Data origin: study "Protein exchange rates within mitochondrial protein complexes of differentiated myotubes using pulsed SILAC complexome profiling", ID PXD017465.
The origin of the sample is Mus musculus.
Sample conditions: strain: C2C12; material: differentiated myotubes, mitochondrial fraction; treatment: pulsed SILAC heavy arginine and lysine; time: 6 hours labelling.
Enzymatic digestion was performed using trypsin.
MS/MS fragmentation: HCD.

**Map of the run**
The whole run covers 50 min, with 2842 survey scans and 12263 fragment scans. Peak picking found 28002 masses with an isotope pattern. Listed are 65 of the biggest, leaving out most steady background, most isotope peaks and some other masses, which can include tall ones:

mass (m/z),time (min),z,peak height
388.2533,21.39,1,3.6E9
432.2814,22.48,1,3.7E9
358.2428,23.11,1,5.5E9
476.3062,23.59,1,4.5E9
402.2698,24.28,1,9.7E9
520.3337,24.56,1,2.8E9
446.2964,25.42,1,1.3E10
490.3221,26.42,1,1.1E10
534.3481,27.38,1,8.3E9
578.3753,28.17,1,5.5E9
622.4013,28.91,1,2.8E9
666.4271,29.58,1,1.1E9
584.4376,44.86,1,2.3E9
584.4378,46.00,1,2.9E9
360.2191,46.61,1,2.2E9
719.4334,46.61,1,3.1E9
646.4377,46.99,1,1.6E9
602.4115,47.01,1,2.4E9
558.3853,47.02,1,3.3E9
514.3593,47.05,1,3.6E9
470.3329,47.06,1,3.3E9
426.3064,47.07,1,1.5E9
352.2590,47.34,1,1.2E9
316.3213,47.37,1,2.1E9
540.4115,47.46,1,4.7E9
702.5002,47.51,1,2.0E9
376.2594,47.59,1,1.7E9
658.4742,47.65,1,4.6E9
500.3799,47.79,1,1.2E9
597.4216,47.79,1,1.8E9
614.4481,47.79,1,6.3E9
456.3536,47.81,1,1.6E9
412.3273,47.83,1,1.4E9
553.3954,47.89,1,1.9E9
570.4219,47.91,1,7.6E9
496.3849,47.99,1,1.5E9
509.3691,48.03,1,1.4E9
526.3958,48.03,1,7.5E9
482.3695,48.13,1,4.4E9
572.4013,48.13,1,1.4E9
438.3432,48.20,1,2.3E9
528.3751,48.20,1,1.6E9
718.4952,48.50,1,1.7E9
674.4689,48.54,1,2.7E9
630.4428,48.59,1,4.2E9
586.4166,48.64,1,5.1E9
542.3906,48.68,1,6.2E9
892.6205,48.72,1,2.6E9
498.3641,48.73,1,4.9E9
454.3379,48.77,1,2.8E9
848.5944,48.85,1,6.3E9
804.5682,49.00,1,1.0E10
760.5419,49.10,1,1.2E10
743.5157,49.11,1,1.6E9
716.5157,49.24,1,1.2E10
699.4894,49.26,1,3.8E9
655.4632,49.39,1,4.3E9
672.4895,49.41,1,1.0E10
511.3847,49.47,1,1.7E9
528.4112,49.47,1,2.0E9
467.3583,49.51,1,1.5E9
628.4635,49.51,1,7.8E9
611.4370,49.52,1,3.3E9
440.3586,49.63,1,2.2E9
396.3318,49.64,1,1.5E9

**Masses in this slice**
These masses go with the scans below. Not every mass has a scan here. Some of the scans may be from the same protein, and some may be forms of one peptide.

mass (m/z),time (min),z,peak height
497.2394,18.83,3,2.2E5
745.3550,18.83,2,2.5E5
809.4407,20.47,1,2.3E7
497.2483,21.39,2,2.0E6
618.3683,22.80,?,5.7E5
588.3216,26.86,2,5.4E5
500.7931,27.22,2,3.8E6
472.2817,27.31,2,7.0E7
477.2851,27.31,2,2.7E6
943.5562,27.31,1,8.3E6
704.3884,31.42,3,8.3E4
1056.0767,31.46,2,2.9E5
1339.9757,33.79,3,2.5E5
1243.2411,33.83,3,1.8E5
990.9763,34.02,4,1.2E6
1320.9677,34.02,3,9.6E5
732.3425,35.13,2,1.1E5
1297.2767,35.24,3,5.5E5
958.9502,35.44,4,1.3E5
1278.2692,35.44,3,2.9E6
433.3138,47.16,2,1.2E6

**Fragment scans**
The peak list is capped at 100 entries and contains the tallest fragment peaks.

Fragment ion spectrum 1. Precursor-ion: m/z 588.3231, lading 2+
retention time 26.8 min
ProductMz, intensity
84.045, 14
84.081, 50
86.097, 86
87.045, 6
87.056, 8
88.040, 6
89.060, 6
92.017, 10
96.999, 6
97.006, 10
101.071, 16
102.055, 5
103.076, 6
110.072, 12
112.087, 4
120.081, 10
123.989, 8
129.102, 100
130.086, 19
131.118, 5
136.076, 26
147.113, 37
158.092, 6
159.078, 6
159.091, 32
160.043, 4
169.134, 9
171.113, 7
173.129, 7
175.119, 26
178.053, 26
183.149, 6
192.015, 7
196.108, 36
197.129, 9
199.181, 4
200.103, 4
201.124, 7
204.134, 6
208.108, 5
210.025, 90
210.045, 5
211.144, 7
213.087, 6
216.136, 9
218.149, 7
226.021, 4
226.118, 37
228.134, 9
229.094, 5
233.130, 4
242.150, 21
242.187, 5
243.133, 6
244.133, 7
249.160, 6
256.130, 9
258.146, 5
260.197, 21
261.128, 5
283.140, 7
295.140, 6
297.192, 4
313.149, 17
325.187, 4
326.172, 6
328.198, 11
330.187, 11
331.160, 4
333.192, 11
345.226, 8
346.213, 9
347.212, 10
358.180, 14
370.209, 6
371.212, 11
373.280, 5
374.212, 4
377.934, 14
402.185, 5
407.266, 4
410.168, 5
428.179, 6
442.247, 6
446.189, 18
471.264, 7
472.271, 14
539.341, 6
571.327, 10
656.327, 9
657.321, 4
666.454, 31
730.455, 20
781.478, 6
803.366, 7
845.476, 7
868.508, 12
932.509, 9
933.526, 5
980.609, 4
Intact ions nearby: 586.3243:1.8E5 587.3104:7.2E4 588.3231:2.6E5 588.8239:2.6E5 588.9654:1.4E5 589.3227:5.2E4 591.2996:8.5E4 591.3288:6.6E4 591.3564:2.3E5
Labelled peaks: y1 +K at 147.113, y2 +L at 260.197, y3 +L at 373.280, y6 +PIM[Oxidation] at 730.455, y7 +D at 845.476, y8 +S at 932.509, b2 +[Formyl]-SK at 244.133, b3 +S at 331.160, b4 +D at 446.189, b6 +PI at 656.327, b7 +M[Oxidation] at 803.366, b7^2 at 402.185, y1-18 at 129.102, y1-17 at 130.086, y2-18 at 242.187, y6-64 at 666.454, y7-64 at 781.478, b2-18 at 226.118, b3-18 at 313.149, b4-18 at 428.179, a1 at 88.040, a2 at 216.136, int DPI at 326.172, int PIM[Oxidation] at 358.180, int IM[Oxidation]L at 374.212, int PIM[Oxidation]L at 471.264, immonium K-17 at 84.081, immonium L/I at 86.097
Candidates:
1) [Formyl]-SKSDPIM[Oxidation]LLK	very likely, 85%
2) none of these	long shot, 15%

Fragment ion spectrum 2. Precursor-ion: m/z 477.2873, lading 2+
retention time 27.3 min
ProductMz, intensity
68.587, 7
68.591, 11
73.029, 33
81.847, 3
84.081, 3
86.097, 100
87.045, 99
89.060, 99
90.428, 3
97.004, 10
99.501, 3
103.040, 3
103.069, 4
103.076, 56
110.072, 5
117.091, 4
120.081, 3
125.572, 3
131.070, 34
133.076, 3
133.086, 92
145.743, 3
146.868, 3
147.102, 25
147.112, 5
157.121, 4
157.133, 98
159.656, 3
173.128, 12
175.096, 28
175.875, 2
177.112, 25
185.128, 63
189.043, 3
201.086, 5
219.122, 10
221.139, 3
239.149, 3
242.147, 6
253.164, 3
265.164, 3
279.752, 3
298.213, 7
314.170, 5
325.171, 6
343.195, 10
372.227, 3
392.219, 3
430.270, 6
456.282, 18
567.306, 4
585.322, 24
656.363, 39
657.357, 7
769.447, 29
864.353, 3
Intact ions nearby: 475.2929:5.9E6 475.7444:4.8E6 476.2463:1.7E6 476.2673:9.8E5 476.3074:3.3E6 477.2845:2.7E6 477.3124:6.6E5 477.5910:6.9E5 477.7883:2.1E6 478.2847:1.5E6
Labelled peaks: y2 +GR[Label:13C(6)15N(4)] at 242.147, y3 +T at 343.195, y4 +L at 456.282, y5 +E at 585.322, y6 +A at 656.363, b2 +AI at 185.128, b3 +L at 298.213, b8 at 769.447, y5-18 at 567.306, a2 at 157.133, int LAE at 314.170, immonium L/I at 86.097
Candidates:
1) AILAELTGR[Label:13C(6)15N(4)]	near certain, 99%

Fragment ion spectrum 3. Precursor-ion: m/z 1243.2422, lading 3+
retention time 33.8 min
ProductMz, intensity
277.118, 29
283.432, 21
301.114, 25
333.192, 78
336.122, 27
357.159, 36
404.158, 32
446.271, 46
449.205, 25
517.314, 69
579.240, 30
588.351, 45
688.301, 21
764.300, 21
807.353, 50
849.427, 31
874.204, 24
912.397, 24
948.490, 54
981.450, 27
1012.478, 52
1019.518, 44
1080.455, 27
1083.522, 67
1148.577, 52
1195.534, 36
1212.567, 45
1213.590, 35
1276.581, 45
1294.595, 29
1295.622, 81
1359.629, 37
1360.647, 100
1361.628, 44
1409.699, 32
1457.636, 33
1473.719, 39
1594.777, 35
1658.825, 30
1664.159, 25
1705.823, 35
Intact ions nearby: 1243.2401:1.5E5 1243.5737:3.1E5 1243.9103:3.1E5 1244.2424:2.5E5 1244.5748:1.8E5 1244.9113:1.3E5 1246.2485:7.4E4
Labelled peaks: y2 +WK at 333.192, y3 +L at 446.271, y4 +A at 517.314, y5 +A at 588.351, y7 +NM[Oxidation] at 849.427, y8 +Y at 1012.478, y9 +A at 1083.522, y10 +E at 1212.567, y11 +F at 1359.629, b3 +YN[Deamidated]G at 336.122, b5 +KD at 579.240, b7 +EV at 807.353, b9 +C[Carbamidomethyl]L at 1080.455, b11 +TL at 1294.595, b12 +Y at 1457.636, y8-64 at 948.490, y10-64 at 1148.577, y10-17 at 1195.534, b11-18 at 1276.581, int FE at 277.118, int GDGA at 301.114, int NM[Oxidation]AA at 404.158, int LYGD at 449.205
Candidates:
1) YN[Deamidated]GKDEVC[Carbamidomethyl]LTLYGDGAANQGQIFEAYNM[Oxidation]AALWK	very likely, 85%
2) none of these	long shot, 15%

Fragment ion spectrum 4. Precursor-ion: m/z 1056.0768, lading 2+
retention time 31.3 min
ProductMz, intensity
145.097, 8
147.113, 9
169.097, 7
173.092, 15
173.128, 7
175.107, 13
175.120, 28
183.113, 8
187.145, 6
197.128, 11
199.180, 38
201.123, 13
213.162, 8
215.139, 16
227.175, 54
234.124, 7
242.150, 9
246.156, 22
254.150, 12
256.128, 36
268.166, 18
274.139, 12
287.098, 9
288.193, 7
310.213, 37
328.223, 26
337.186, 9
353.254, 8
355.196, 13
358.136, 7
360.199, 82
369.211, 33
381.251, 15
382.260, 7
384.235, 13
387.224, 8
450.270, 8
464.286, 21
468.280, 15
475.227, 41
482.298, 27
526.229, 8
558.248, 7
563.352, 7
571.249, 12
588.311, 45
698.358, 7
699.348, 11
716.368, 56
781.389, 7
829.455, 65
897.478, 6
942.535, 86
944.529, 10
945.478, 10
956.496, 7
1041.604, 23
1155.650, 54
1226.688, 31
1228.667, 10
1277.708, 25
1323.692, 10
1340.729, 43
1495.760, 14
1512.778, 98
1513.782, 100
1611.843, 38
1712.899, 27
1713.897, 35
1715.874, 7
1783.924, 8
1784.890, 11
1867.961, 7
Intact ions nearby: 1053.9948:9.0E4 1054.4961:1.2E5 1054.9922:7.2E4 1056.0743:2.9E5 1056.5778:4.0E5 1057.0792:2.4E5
Labelled peaks: y1 +R at 175.120, y2 +A at 246.156, y3 +N at 360.199, y4 +D at 475.227, y5 +I at 588.311, y6 +Q at 716.368, y7 +L at 829.455, y8 +L at 942.535, y9 +V at 1041.604, y10 +N at 1155.650, y11 +A at 1226.688, y12 +N at 1340.729, y13 +D[Carbamidomethyl] at 1512.778, y14 +V at 1611.843, y15 +T at 1712.899, y16 +A at 1783.924, b2 +IL at 227.175, b3 +T at 328.223, b9 at 956.496, y6-18 at 698.358, y6-17 at 699.348, y12-17 at 1323.692, y13-17 at 1495.760, y17-17 at 1867.961, b3-18 at 310.213, b4-18 at 381.251, b5-18 at 482.298, a2 at 199.180, int TA-28 at 145.097, int TA at 173.092, int TV-28 at 173.128, int TV-18 at 183.113, int LT-28 at 187.145, int LT-18 at 197.128, int TV at 201.123, int VL at 213.162, int LT at 215.139, int LQ at 242.150, int TAT-18 at 256.128, int TAT at 274.139, int D[Carbamidomethyl]N at 287.098, int D[Carbamidomethyl]NA at 358.136, int LTAT at 387.224, y13 iso1 at 1513.782, y15 iso1 at 1713.897
Candidates:
1) ILTATVD[Carbamidomethyl]NANVLLQIDNAR	very likely, 90%

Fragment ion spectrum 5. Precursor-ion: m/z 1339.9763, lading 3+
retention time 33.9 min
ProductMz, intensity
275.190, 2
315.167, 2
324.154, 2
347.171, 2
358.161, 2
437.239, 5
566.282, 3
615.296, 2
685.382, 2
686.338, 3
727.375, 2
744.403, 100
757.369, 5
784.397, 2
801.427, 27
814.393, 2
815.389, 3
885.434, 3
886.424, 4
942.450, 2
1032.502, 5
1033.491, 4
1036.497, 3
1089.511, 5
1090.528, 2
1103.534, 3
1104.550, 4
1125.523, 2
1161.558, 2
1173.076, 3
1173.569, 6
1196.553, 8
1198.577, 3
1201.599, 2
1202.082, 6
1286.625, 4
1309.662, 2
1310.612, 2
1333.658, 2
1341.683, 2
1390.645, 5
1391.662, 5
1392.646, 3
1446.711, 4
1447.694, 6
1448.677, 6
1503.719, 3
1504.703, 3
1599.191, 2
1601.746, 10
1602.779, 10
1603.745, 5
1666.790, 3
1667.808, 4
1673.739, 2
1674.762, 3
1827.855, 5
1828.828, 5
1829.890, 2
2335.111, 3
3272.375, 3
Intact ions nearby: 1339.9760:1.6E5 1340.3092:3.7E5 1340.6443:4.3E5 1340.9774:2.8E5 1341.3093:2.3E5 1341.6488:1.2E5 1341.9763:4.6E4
Labelled peaks: y6 at 744.403, y9 +SSD at 1033.491, y10 +Y at 1196.553, y11 +I at 1309.662, y12 +H at 1446.711, y14 +GY at 1666.790, y20^2 at 1173.076, b5 at 615.296, b6 +A at 686.338, b7 +A at 757.369, b8 +Q at 885.434, b9 +F at 1032.502, b10 +A at 1103.534, b13 +TAD at 1390.645, b15 +PE[Carbamidomethyl] at 1673.739, b23^2 at 1286.625, y6-17 at 727.375, b21-17 at 2335.111, int AQF at 347.171, int IED at 358.161, int PPLE at 437.239, int PPLEE at 566.282, y20^2 iso1 at 1173.569
Candidates:
1) KEIEDAAQFATADPE[Carbamidomethyl]PPLEELGYHIYSSDPPFEVR	long shot, 15%
2) KEIEDAAQFATADPEPPLE[Carbamidomethyl]ELGYHIYSSDPPFEVR	long shot, 5%
3) KEIEDAAQFATADPEPPLEE[Carbamidomethyl]LGYHIYSSDPPFEVR	long shot, 5%
4) KEIEDAAQFATADPEPPLEELGYH[Carbamidomethyl]IYSSDPPFEVR	long shot, 5%
5) none of these	likely, 70%
The fragments leave the site open.

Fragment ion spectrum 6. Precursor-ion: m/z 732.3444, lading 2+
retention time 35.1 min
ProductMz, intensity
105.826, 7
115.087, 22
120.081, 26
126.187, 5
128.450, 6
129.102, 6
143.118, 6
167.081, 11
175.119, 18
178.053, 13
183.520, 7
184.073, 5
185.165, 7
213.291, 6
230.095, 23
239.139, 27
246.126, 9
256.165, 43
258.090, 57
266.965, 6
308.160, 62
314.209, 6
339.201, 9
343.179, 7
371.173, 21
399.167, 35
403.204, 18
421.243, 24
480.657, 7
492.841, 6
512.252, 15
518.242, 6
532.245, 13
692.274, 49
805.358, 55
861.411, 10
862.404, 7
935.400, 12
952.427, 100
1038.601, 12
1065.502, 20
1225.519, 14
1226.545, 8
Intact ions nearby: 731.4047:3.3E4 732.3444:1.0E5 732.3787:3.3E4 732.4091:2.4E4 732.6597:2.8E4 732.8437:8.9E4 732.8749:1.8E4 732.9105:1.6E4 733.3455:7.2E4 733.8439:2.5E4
Labelled peaks: y1 +R at 175.119, y3 +NN at 403.204, y4 +E at 532.245, y5 +C[Carbamidomethyl] at 692.274, y6 +I at 805.358, y7 +F at 952.427, y8 +I at 1065.502, b2 +[Formyl]-LP at 239.139, b3 +C[Carbamidomethyl] at 399.167, b4 +I at 512.252, y7-17 at 935.400, a3 at 371.173, int PC[Carbamidomethyl]-28 at 230.095, int PC[Carbamidomethyl] at 258.090, int PC[Carbamidomethyl]IF at 518.242, immonium F at 120.081
Candidates:
1) [Formyl]-LPC[Carbamidomethyl]IFIC[Carbamidomethyl]ENNR	very likely, 90%

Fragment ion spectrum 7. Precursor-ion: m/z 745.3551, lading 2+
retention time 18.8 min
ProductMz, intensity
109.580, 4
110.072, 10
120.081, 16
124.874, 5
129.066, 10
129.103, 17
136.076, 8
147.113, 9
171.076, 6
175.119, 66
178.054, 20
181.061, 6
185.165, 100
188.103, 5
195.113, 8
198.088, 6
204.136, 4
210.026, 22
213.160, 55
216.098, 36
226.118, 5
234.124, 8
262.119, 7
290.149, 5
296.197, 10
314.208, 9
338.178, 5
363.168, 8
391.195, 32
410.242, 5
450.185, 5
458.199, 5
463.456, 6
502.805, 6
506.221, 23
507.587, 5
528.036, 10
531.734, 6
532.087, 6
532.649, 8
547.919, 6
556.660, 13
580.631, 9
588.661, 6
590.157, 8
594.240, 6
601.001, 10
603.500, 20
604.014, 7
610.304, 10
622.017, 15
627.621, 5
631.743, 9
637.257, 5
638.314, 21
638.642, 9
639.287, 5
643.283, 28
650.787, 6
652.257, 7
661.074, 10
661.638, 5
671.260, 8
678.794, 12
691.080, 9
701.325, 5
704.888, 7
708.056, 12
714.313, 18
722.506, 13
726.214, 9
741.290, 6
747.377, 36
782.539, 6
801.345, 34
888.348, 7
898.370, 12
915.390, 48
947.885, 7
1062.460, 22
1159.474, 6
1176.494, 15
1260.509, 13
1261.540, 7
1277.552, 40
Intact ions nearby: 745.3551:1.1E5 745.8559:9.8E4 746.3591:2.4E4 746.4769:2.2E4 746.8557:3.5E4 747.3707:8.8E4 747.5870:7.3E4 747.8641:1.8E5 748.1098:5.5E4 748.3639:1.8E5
Labelled peaks: y1 +R at 175.119, y2 +D at 290.149, y3 +T at 391.195, y4 +D at 506.221, y5 +H at 643.283, y6 +A at 714.313, y7 +S at 801.345, y8 +N at 915.390, y8^2 at 458.199, y9 +F at 1062.460, y9^2 at 531.734, y10 +N at 1176.494, y11 +T at 1277.552, y11^2 at 639.287, b2 +VI at 213.160, b3 +T at 314.208, y8-17 at 898.370, y10-17 at 1159.474, y11-17 at 1260.509, b3-18 at 296.197, b4-18 at 410.242, a2 at 185.165, int TN-28 at 188.103, int TN-18 at 198.088, int TN at 216.098, int NF-28 at 234.124, int NF at 262.119, int TNF at 363.168, immonium H at 110.072, immonium F at 120.081
Candidates:
1) VITNFNSAHDTDR	near certain, 99%

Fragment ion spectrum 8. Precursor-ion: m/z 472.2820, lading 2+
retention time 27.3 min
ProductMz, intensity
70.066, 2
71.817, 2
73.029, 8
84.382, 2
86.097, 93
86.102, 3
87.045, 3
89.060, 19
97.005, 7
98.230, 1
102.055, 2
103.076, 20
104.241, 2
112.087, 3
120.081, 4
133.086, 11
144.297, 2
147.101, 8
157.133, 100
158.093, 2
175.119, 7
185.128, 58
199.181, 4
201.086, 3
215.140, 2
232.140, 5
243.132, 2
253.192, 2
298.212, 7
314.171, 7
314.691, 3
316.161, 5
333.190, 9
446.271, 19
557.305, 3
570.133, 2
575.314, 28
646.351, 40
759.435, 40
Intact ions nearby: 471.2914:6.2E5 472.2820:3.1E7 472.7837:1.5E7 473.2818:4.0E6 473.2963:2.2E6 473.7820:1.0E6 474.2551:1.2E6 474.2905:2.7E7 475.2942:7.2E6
Against scan 2, this peptide measures about 10.01 Da lighter. The peaks in common include scan 2's b2 and b3. Moved by the same mass: that scan's y2 to 232.140, y3 to 333.190, y4 to 446.271, y5 to 575.314, y6 to 646.351.
Labelled peaks: y1 +R at 175.119, y2 +G at 232.140, y3 +T at 333.190, y4 +L at 446.271, y5 +E at 575.314, y6 +A at 646.351, y7 +L at 759.435, b2 +AI at 185.128, b3 +L at 298.212, y1-17 at 158.093, y3-17 at 316.161, y5-18 at 557.305, a2 at 157.133, int AE at 201.086, int LT at 215.140, int EL at 243.132, int LAE at 314.171, immonium L/I at 86.097, immonium E at 102.055, immonium R-17 at 112.087
Candidates:
1) AILAELTGR	near certain, 99%

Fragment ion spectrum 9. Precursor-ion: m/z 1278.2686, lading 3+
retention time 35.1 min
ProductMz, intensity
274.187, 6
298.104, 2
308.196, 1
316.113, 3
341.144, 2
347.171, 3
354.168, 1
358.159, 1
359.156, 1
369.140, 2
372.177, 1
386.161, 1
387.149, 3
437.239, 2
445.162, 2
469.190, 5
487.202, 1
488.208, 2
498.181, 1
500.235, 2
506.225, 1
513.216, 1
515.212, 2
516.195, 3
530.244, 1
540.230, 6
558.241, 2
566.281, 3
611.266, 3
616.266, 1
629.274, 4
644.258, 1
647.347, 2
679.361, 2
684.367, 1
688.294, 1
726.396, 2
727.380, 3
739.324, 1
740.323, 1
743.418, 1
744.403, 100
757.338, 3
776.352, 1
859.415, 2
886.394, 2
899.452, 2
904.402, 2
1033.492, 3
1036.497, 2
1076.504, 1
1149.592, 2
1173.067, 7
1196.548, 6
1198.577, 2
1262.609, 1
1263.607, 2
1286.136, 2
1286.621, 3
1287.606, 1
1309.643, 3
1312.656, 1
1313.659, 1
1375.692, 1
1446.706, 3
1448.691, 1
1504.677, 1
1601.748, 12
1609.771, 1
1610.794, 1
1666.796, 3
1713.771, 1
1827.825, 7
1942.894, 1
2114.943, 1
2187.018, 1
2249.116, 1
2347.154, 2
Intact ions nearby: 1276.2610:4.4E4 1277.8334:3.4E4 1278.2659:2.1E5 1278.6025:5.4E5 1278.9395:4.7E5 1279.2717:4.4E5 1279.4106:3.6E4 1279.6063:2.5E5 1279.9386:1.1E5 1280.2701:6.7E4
Labelled peaks: y2 +VR at 274.187, y5 +PFE at 647.347, y6 +P at 744.403, y7 +D at 859.415, y9 +SS at 1033.492, y10 +Y at 1196.548, y11 +I at 1309.643, y12 +H at 1446.706, y13 +Y at 1609.771, y14 +G at 1666.796, y20^2 at 1173.067, y22^2 +PE at 1286.136, b3 +EIE at 372.177, b4 +D at 487.202, b5 +A at 558.241, b6 +A at 629.274, b7 +Q at 757.338, b8 +F at 904.402, b10 +AT at 1076.504, y6-18 at 726.396, y6-17 at 727.380, b3-18 at 354.168, b4-18 at 469.190, b5-18 at 540.230, b6-18 at 611.266, b7-18 at 739.324, b7-17 at 740.323, b8-18 at 886.394, a5 at 530.244, int EDA-18 at 298.104, int PPL at 308.196, int EDA at 316.113, int AQF at 347.171, int IED at 358.159, int ATAD at 359.156, int EDAA at 387.149, int EPPL at 437.239, int PPLEE at 566.281, int PPLEEL at 679.361
Candidates:
1) EIEDAAQFATADPEPPLEELGYHIYSSDPPFEVR	near certain, 99%

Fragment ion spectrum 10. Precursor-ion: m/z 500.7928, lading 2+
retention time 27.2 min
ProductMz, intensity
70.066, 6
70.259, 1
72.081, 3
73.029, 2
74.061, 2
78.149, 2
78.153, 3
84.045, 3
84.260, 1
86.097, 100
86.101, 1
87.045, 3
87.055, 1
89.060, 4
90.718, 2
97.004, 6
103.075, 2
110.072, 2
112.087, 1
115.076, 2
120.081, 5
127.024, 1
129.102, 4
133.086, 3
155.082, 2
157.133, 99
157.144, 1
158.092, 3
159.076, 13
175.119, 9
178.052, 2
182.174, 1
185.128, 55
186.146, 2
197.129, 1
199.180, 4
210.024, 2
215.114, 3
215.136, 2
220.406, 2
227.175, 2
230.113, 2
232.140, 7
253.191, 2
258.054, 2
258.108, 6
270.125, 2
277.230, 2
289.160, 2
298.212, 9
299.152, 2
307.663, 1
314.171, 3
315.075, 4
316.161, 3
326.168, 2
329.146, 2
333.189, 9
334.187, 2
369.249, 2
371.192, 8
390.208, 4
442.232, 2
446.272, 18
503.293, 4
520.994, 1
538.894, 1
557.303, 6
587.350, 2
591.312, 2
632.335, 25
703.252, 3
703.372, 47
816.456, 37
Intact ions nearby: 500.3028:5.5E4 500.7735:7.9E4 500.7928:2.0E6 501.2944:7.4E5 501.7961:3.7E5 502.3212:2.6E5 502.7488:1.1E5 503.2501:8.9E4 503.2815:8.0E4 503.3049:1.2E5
Relative to scan 8, this peptide measures about 57.02 Da heavier. Recurring here: that scan's b2, b3, y1, y2, y3 and y4. Shifted by that mass: that scan's y5 to 632.335, y6 to 703.372, y7 to 816.456.
Labelled peaks: y1 +R at 175.119, y2 +G at 232.140, y3 +T at 333.189, y4 +L at 446.272, y5 +E[Carbamidomethyl] at 632.335, y6 +A at 703.372, y7 +L at 816.456, b2 +AI at 185.128, b3 +L at 298.212, b4 +A at 369.249, y1-17 at 158.092, y2-17 at 215.114, y3-17 at 316.161, y5-18^2 at 307.663, a2 at 157.133, int TG at 159.076, int IL-28 at 199.180, int IL at 227.175, int AE[Carbamidomethyl]-28 at 230.113, int AE[Carbamidomethyl] at 258.108, int LAE[Carbamidomethyl] at 371.192, immonium T at 74.061, immonium L/I at 86.097, immonium R-17 at 112.087
Candidates:
1) AILAE[Carbamidomethyl]LTGR	likely, 75%
2) none of these	long shot, 25%

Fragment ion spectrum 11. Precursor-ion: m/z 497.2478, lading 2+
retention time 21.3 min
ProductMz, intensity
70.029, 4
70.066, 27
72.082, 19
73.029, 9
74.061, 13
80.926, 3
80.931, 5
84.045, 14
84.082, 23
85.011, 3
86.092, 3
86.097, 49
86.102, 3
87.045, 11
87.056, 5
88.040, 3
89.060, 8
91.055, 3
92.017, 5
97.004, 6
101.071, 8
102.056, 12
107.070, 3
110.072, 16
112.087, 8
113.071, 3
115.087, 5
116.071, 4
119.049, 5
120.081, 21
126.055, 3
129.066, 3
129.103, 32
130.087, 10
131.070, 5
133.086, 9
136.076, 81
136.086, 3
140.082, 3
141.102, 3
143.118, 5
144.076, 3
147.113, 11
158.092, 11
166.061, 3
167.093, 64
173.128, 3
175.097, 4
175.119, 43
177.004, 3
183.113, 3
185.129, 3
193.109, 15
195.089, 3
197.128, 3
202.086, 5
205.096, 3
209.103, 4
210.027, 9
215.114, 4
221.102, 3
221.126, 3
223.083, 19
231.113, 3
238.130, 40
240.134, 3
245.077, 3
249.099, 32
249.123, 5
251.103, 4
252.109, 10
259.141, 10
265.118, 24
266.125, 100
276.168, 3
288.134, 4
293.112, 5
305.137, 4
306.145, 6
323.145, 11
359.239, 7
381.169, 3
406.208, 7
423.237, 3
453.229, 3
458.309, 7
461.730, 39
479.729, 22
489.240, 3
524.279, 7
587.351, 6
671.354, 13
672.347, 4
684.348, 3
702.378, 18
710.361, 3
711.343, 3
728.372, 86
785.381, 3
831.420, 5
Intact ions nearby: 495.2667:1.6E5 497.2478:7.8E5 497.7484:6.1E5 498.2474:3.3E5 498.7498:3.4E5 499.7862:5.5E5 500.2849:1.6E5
Labelled peaks: y1 +R at 175.119, y2 +T at 276.168, y3 +F at 423.237, y4 +T at 524.279, y5 +F at 671.354, y6 +G at 728.372, y7^2 +H[Carbamidomethyl] at 461.730, b2 +AH[Carbamidomethyl] at 266.125, b3 +G at 323.145, y1-17 at 158.092, y2-17 at 259.141, y3-17 at 406.208, y6-18 at 710.361, y6-17 at 711.343, b3-18 at 305.137, a2 at 238.130, int GFT-18 at 288.134, int GFT at 306.145, immonium T at 74.061, immonium H at 110.072, immonium R-17 at 112.087, immonium F at 120.081
Candidates:
1) AH[Carbamidomethyl]GFTFTR	likely, 75%
2) none of these	long shot, 25%

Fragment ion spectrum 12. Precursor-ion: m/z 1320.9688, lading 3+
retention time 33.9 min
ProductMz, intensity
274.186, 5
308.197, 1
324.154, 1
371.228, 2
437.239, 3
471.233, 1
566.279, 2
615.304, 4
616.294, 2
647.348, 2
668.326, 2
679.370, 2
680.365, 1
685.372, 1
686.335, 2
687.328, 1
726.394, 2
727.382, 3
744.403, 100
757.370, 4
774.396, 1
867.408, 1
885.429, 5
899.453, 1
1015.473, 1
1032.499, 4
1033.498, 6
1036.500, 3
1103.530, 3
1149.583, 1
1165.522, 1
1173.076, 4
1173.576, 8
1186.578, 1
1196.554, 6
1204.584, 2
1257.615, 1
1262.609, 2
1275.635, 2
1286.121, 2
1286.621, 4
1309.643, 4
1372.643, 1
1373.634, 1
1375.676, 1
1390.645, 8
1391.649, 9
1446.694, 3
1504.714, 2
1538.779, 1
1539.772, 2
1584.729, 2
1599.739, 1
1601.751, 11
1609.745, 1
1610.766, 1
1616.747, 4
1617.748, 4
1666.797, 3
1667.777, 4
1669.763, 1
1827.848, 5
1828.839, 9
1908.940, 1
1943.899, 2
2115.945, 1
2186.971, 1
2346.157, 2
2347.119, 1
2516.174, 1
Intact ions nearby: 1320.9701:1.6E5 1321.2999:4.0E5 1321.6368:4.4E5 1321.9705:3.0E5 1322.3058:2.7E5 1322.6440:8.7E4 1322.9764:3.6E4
Against scan 9, the neutral mass is about 128.10 Da heavier. The peaks in common include scan 9's y9, y10, y11, y12, y13, y14, y20^2 and y22^2. Shifted by that mass: that scan's b4 to 615.304 (b5 here), b5 to 686.335 (b6 here), b6 to 757.370 (b7 here), b7 to 885.429 (b8 here), b8 to 1032.499 (b9 here).
Labelled peaks: y2 +VR at 274.186, y5 +PFE at 647.348, y6 +P at 744.403, y9 +SSD at 1033.498, y10 +Y at 1196.554, y11 +I at 1309.643, y12 +H at 1446.694, y13 +Y at 1609.745, y14 +G at 1666.797, y20^2 at 1173.076, y22^2 +PE at 1286.121, b3 +KEI at 371.228, b5 +ED at 615.304, b6 +A at 686.335, b7 +A at 757.370, b8 +Q at 885.429, b9 +F at 1032.499, b10 +A at 1103.530, b11 +T at 1204.584, b12 +A at 1275.635, b13 +D at 1390.645, b15 +PE at 1616.747, y6-18 at 726.394, y6-17 at 727.382, b6-18 at 668.326, b9-17 at 1015.473, b11-18 at 1186.578, b12-18 at 1257.615, b13-18 at 1372.643, b13-17 at 1373.634, int PPL at 308.197, int PEP at 324.154, int EPPL at 437.239, int LGYH at 471.233, int PPLEE at 566.279, int PPLEEL at 679.370, y20^2 iso1 at 1173.576, y22^2 iso1 at 1286.621, b13 iso1 at 1391.649, b15 iso1 at 1617.748
Candidates:
1) KEIEDAAQFATADPEPPLEELGYHIYSSDPPFEVR	near certain, 99%

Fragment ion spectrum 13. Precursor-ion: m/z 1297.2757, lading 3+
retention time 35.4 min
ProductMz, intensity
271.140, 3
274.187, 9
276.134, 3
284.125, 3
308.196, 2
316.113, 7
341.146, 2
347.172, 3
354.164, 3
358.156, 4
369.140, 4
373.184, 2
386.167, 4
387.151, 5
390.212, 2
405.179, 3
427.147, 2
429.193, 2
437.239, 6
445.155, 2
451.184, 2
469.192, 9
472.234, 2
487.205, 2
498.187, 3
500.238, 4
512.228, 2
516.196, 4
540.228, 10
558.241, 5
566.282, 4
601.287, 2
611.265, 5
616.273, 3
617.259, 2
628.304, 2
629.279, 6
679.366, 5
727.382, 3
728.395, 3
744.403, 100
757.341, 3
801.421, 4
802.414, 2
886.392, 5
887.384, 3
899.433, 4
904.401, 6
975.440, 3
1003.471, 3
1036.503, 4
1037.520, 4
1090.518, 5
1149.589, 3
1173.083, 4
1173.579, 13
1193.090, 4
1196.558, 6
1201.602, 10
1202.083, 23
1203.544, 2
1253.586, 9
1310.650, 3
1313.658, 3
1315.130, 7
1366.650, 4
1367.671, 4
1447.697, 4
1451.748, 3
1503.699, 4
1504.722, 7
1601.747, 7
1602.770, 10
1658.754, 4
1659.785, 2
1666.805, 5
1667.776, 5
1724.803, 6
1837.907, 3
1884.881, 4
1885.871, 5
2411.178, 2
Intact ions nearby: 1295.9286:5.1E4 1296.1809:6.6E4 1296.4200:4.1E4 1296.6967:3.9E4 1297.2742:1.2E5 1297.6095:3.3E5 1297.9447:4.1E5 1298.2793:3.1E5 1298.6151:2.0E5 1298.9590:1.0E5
Labelled peaks: y2 +VR at 274.187, y6 at 744.403, y8 +SD[Carbamidomethyl] at 1003.471, y9 +S at 1090.518, y10 +Y at 1253.586, y11 +I at 1366.650, y12 +H at 1503.699, y13 +Y at 1666.805, y20^2 at 1201.602, b4 at 487.205, b5 +A at 558.241, b6 +A at 629.279, b7 +Q at 757.341, b8 +F at 904.401, b9 +A at 975.440, y6-17 at 727.382, y7-17 at 899.433, y20-17^2 at 1193.090, b3-18 at 354.164, b4-18 at 469.192, b5-18 at 540.228, b6-18 at 611.265, b8-18 at 886.392, b8-17 at 887.384, a6 at 601.287, int AAQ at 271.140, int QF at 276.134, int ADP at 284.125, int PPL at 308.196, int EDA at 316.113, int AQF at 347.172, int DAAQ at 386.167, int EDAA at 387.151, int EPPL at 437.239, int PPLEE at 566.282, int PPLEEL at 679.366
Candidates:
1) EIEDAAQFATADPEPPLEELGYHIYSSD[Carbamidomethyl]PPFEVR	toss-up, 40%
2) none of these	toss-up, 60%

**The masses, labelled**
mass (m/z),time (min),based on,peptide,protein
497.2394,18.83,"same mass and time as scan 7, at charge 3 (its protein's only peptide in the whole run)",VITNFNSAHDTDR,Tgm3 (rests on one peptide)
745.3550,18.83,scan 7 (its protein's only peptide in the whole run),VITNFNSAHDTDR,Tgm3 (rests on one peptide)
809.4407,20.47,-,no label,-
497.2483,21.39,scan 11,AH[Carbamidomethyl]GFTFTR (uncertain),"Pdha1, if the peptide is right"
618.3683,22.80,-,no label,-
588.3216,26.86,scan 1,[Formyl]-SKSDPIM[Oxidation]LLK,Pdha1
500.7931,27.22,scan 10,AILAE[Carbamidomethyl]LTGR (uncertain),"Pdha1, if the peptide is right"
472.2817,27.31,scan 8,AILAELTGR,Pdha1
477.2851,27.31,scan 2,AILAELTGR[Label:13C(6)15N(4)],Pdha1
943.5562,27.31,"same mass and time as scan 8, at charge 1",AILAELTGR,Pdha1
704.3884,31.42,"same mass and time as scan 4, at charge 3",ILTATVD[Carbamidomethyl]NANVLLQIDNAR,"KRT14 of Homo sapiens (or a close relative), a contaminant"
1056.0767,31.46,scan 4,ILTATVD[Carbamidomethyl]NANVLLQIDNAR,"KRT14 of Homo sapiens (or a close relative), a contaminant"
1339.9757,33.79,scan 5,KEIEDAAQFATADPE[Carbamidomethyl]PPLEELGYHIYSSDPPFEVR (only a guess),"Pdha1, if the peptide is right"
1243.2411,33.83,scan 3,YN[Deamidated]GKDEVC[Carbamidomethyl]LTLYGDGAANQGQIFEAYNM[Oxidation]AALWK,Pdha1
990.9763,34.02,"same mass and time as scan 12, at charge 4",KEIEDAAQFATADPEPPLEELGYHIYSSDPPFEVR,Pdha1
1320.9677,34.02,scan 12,KEIEDAAQFATADPEPPLEELGYHIYSSDPPFEVR,Pdha1
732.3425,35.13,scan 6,[Formyl]-LPC[Carbamidomethyl]IFIC[Carbamidomethyl]ENNR,Pdha1
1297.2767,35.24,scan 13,EIEDAAQFATADPEPPLEELGYHIYSSD[Carbamidomethyl]PPFEVR (only a guess),"Pdha1, if the peptide is right"
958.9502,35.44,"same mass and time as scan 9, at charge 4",EIEDAAQFATADPEPPLEELGYHIYSSDPPFEVR,Pdha1
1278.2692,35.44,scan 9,EIEDAAQFATADPEPPLEELGYHIYSSDPPFEVR,Pdha1
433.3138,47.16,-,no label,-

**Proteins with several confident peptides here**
- Scans 1, 2, 3, 6, 8, 9 and 12: 6 peptides of Pyruvate dehydrogenase E1 component subunit alpha, somatic form, mitochondrial (Pdha1, P35486). These scans cover residues 133-141, 183-226, 312-321 and 344-378 of its 390 residues. Scans 5, 10, 11 and 13 may belong here too.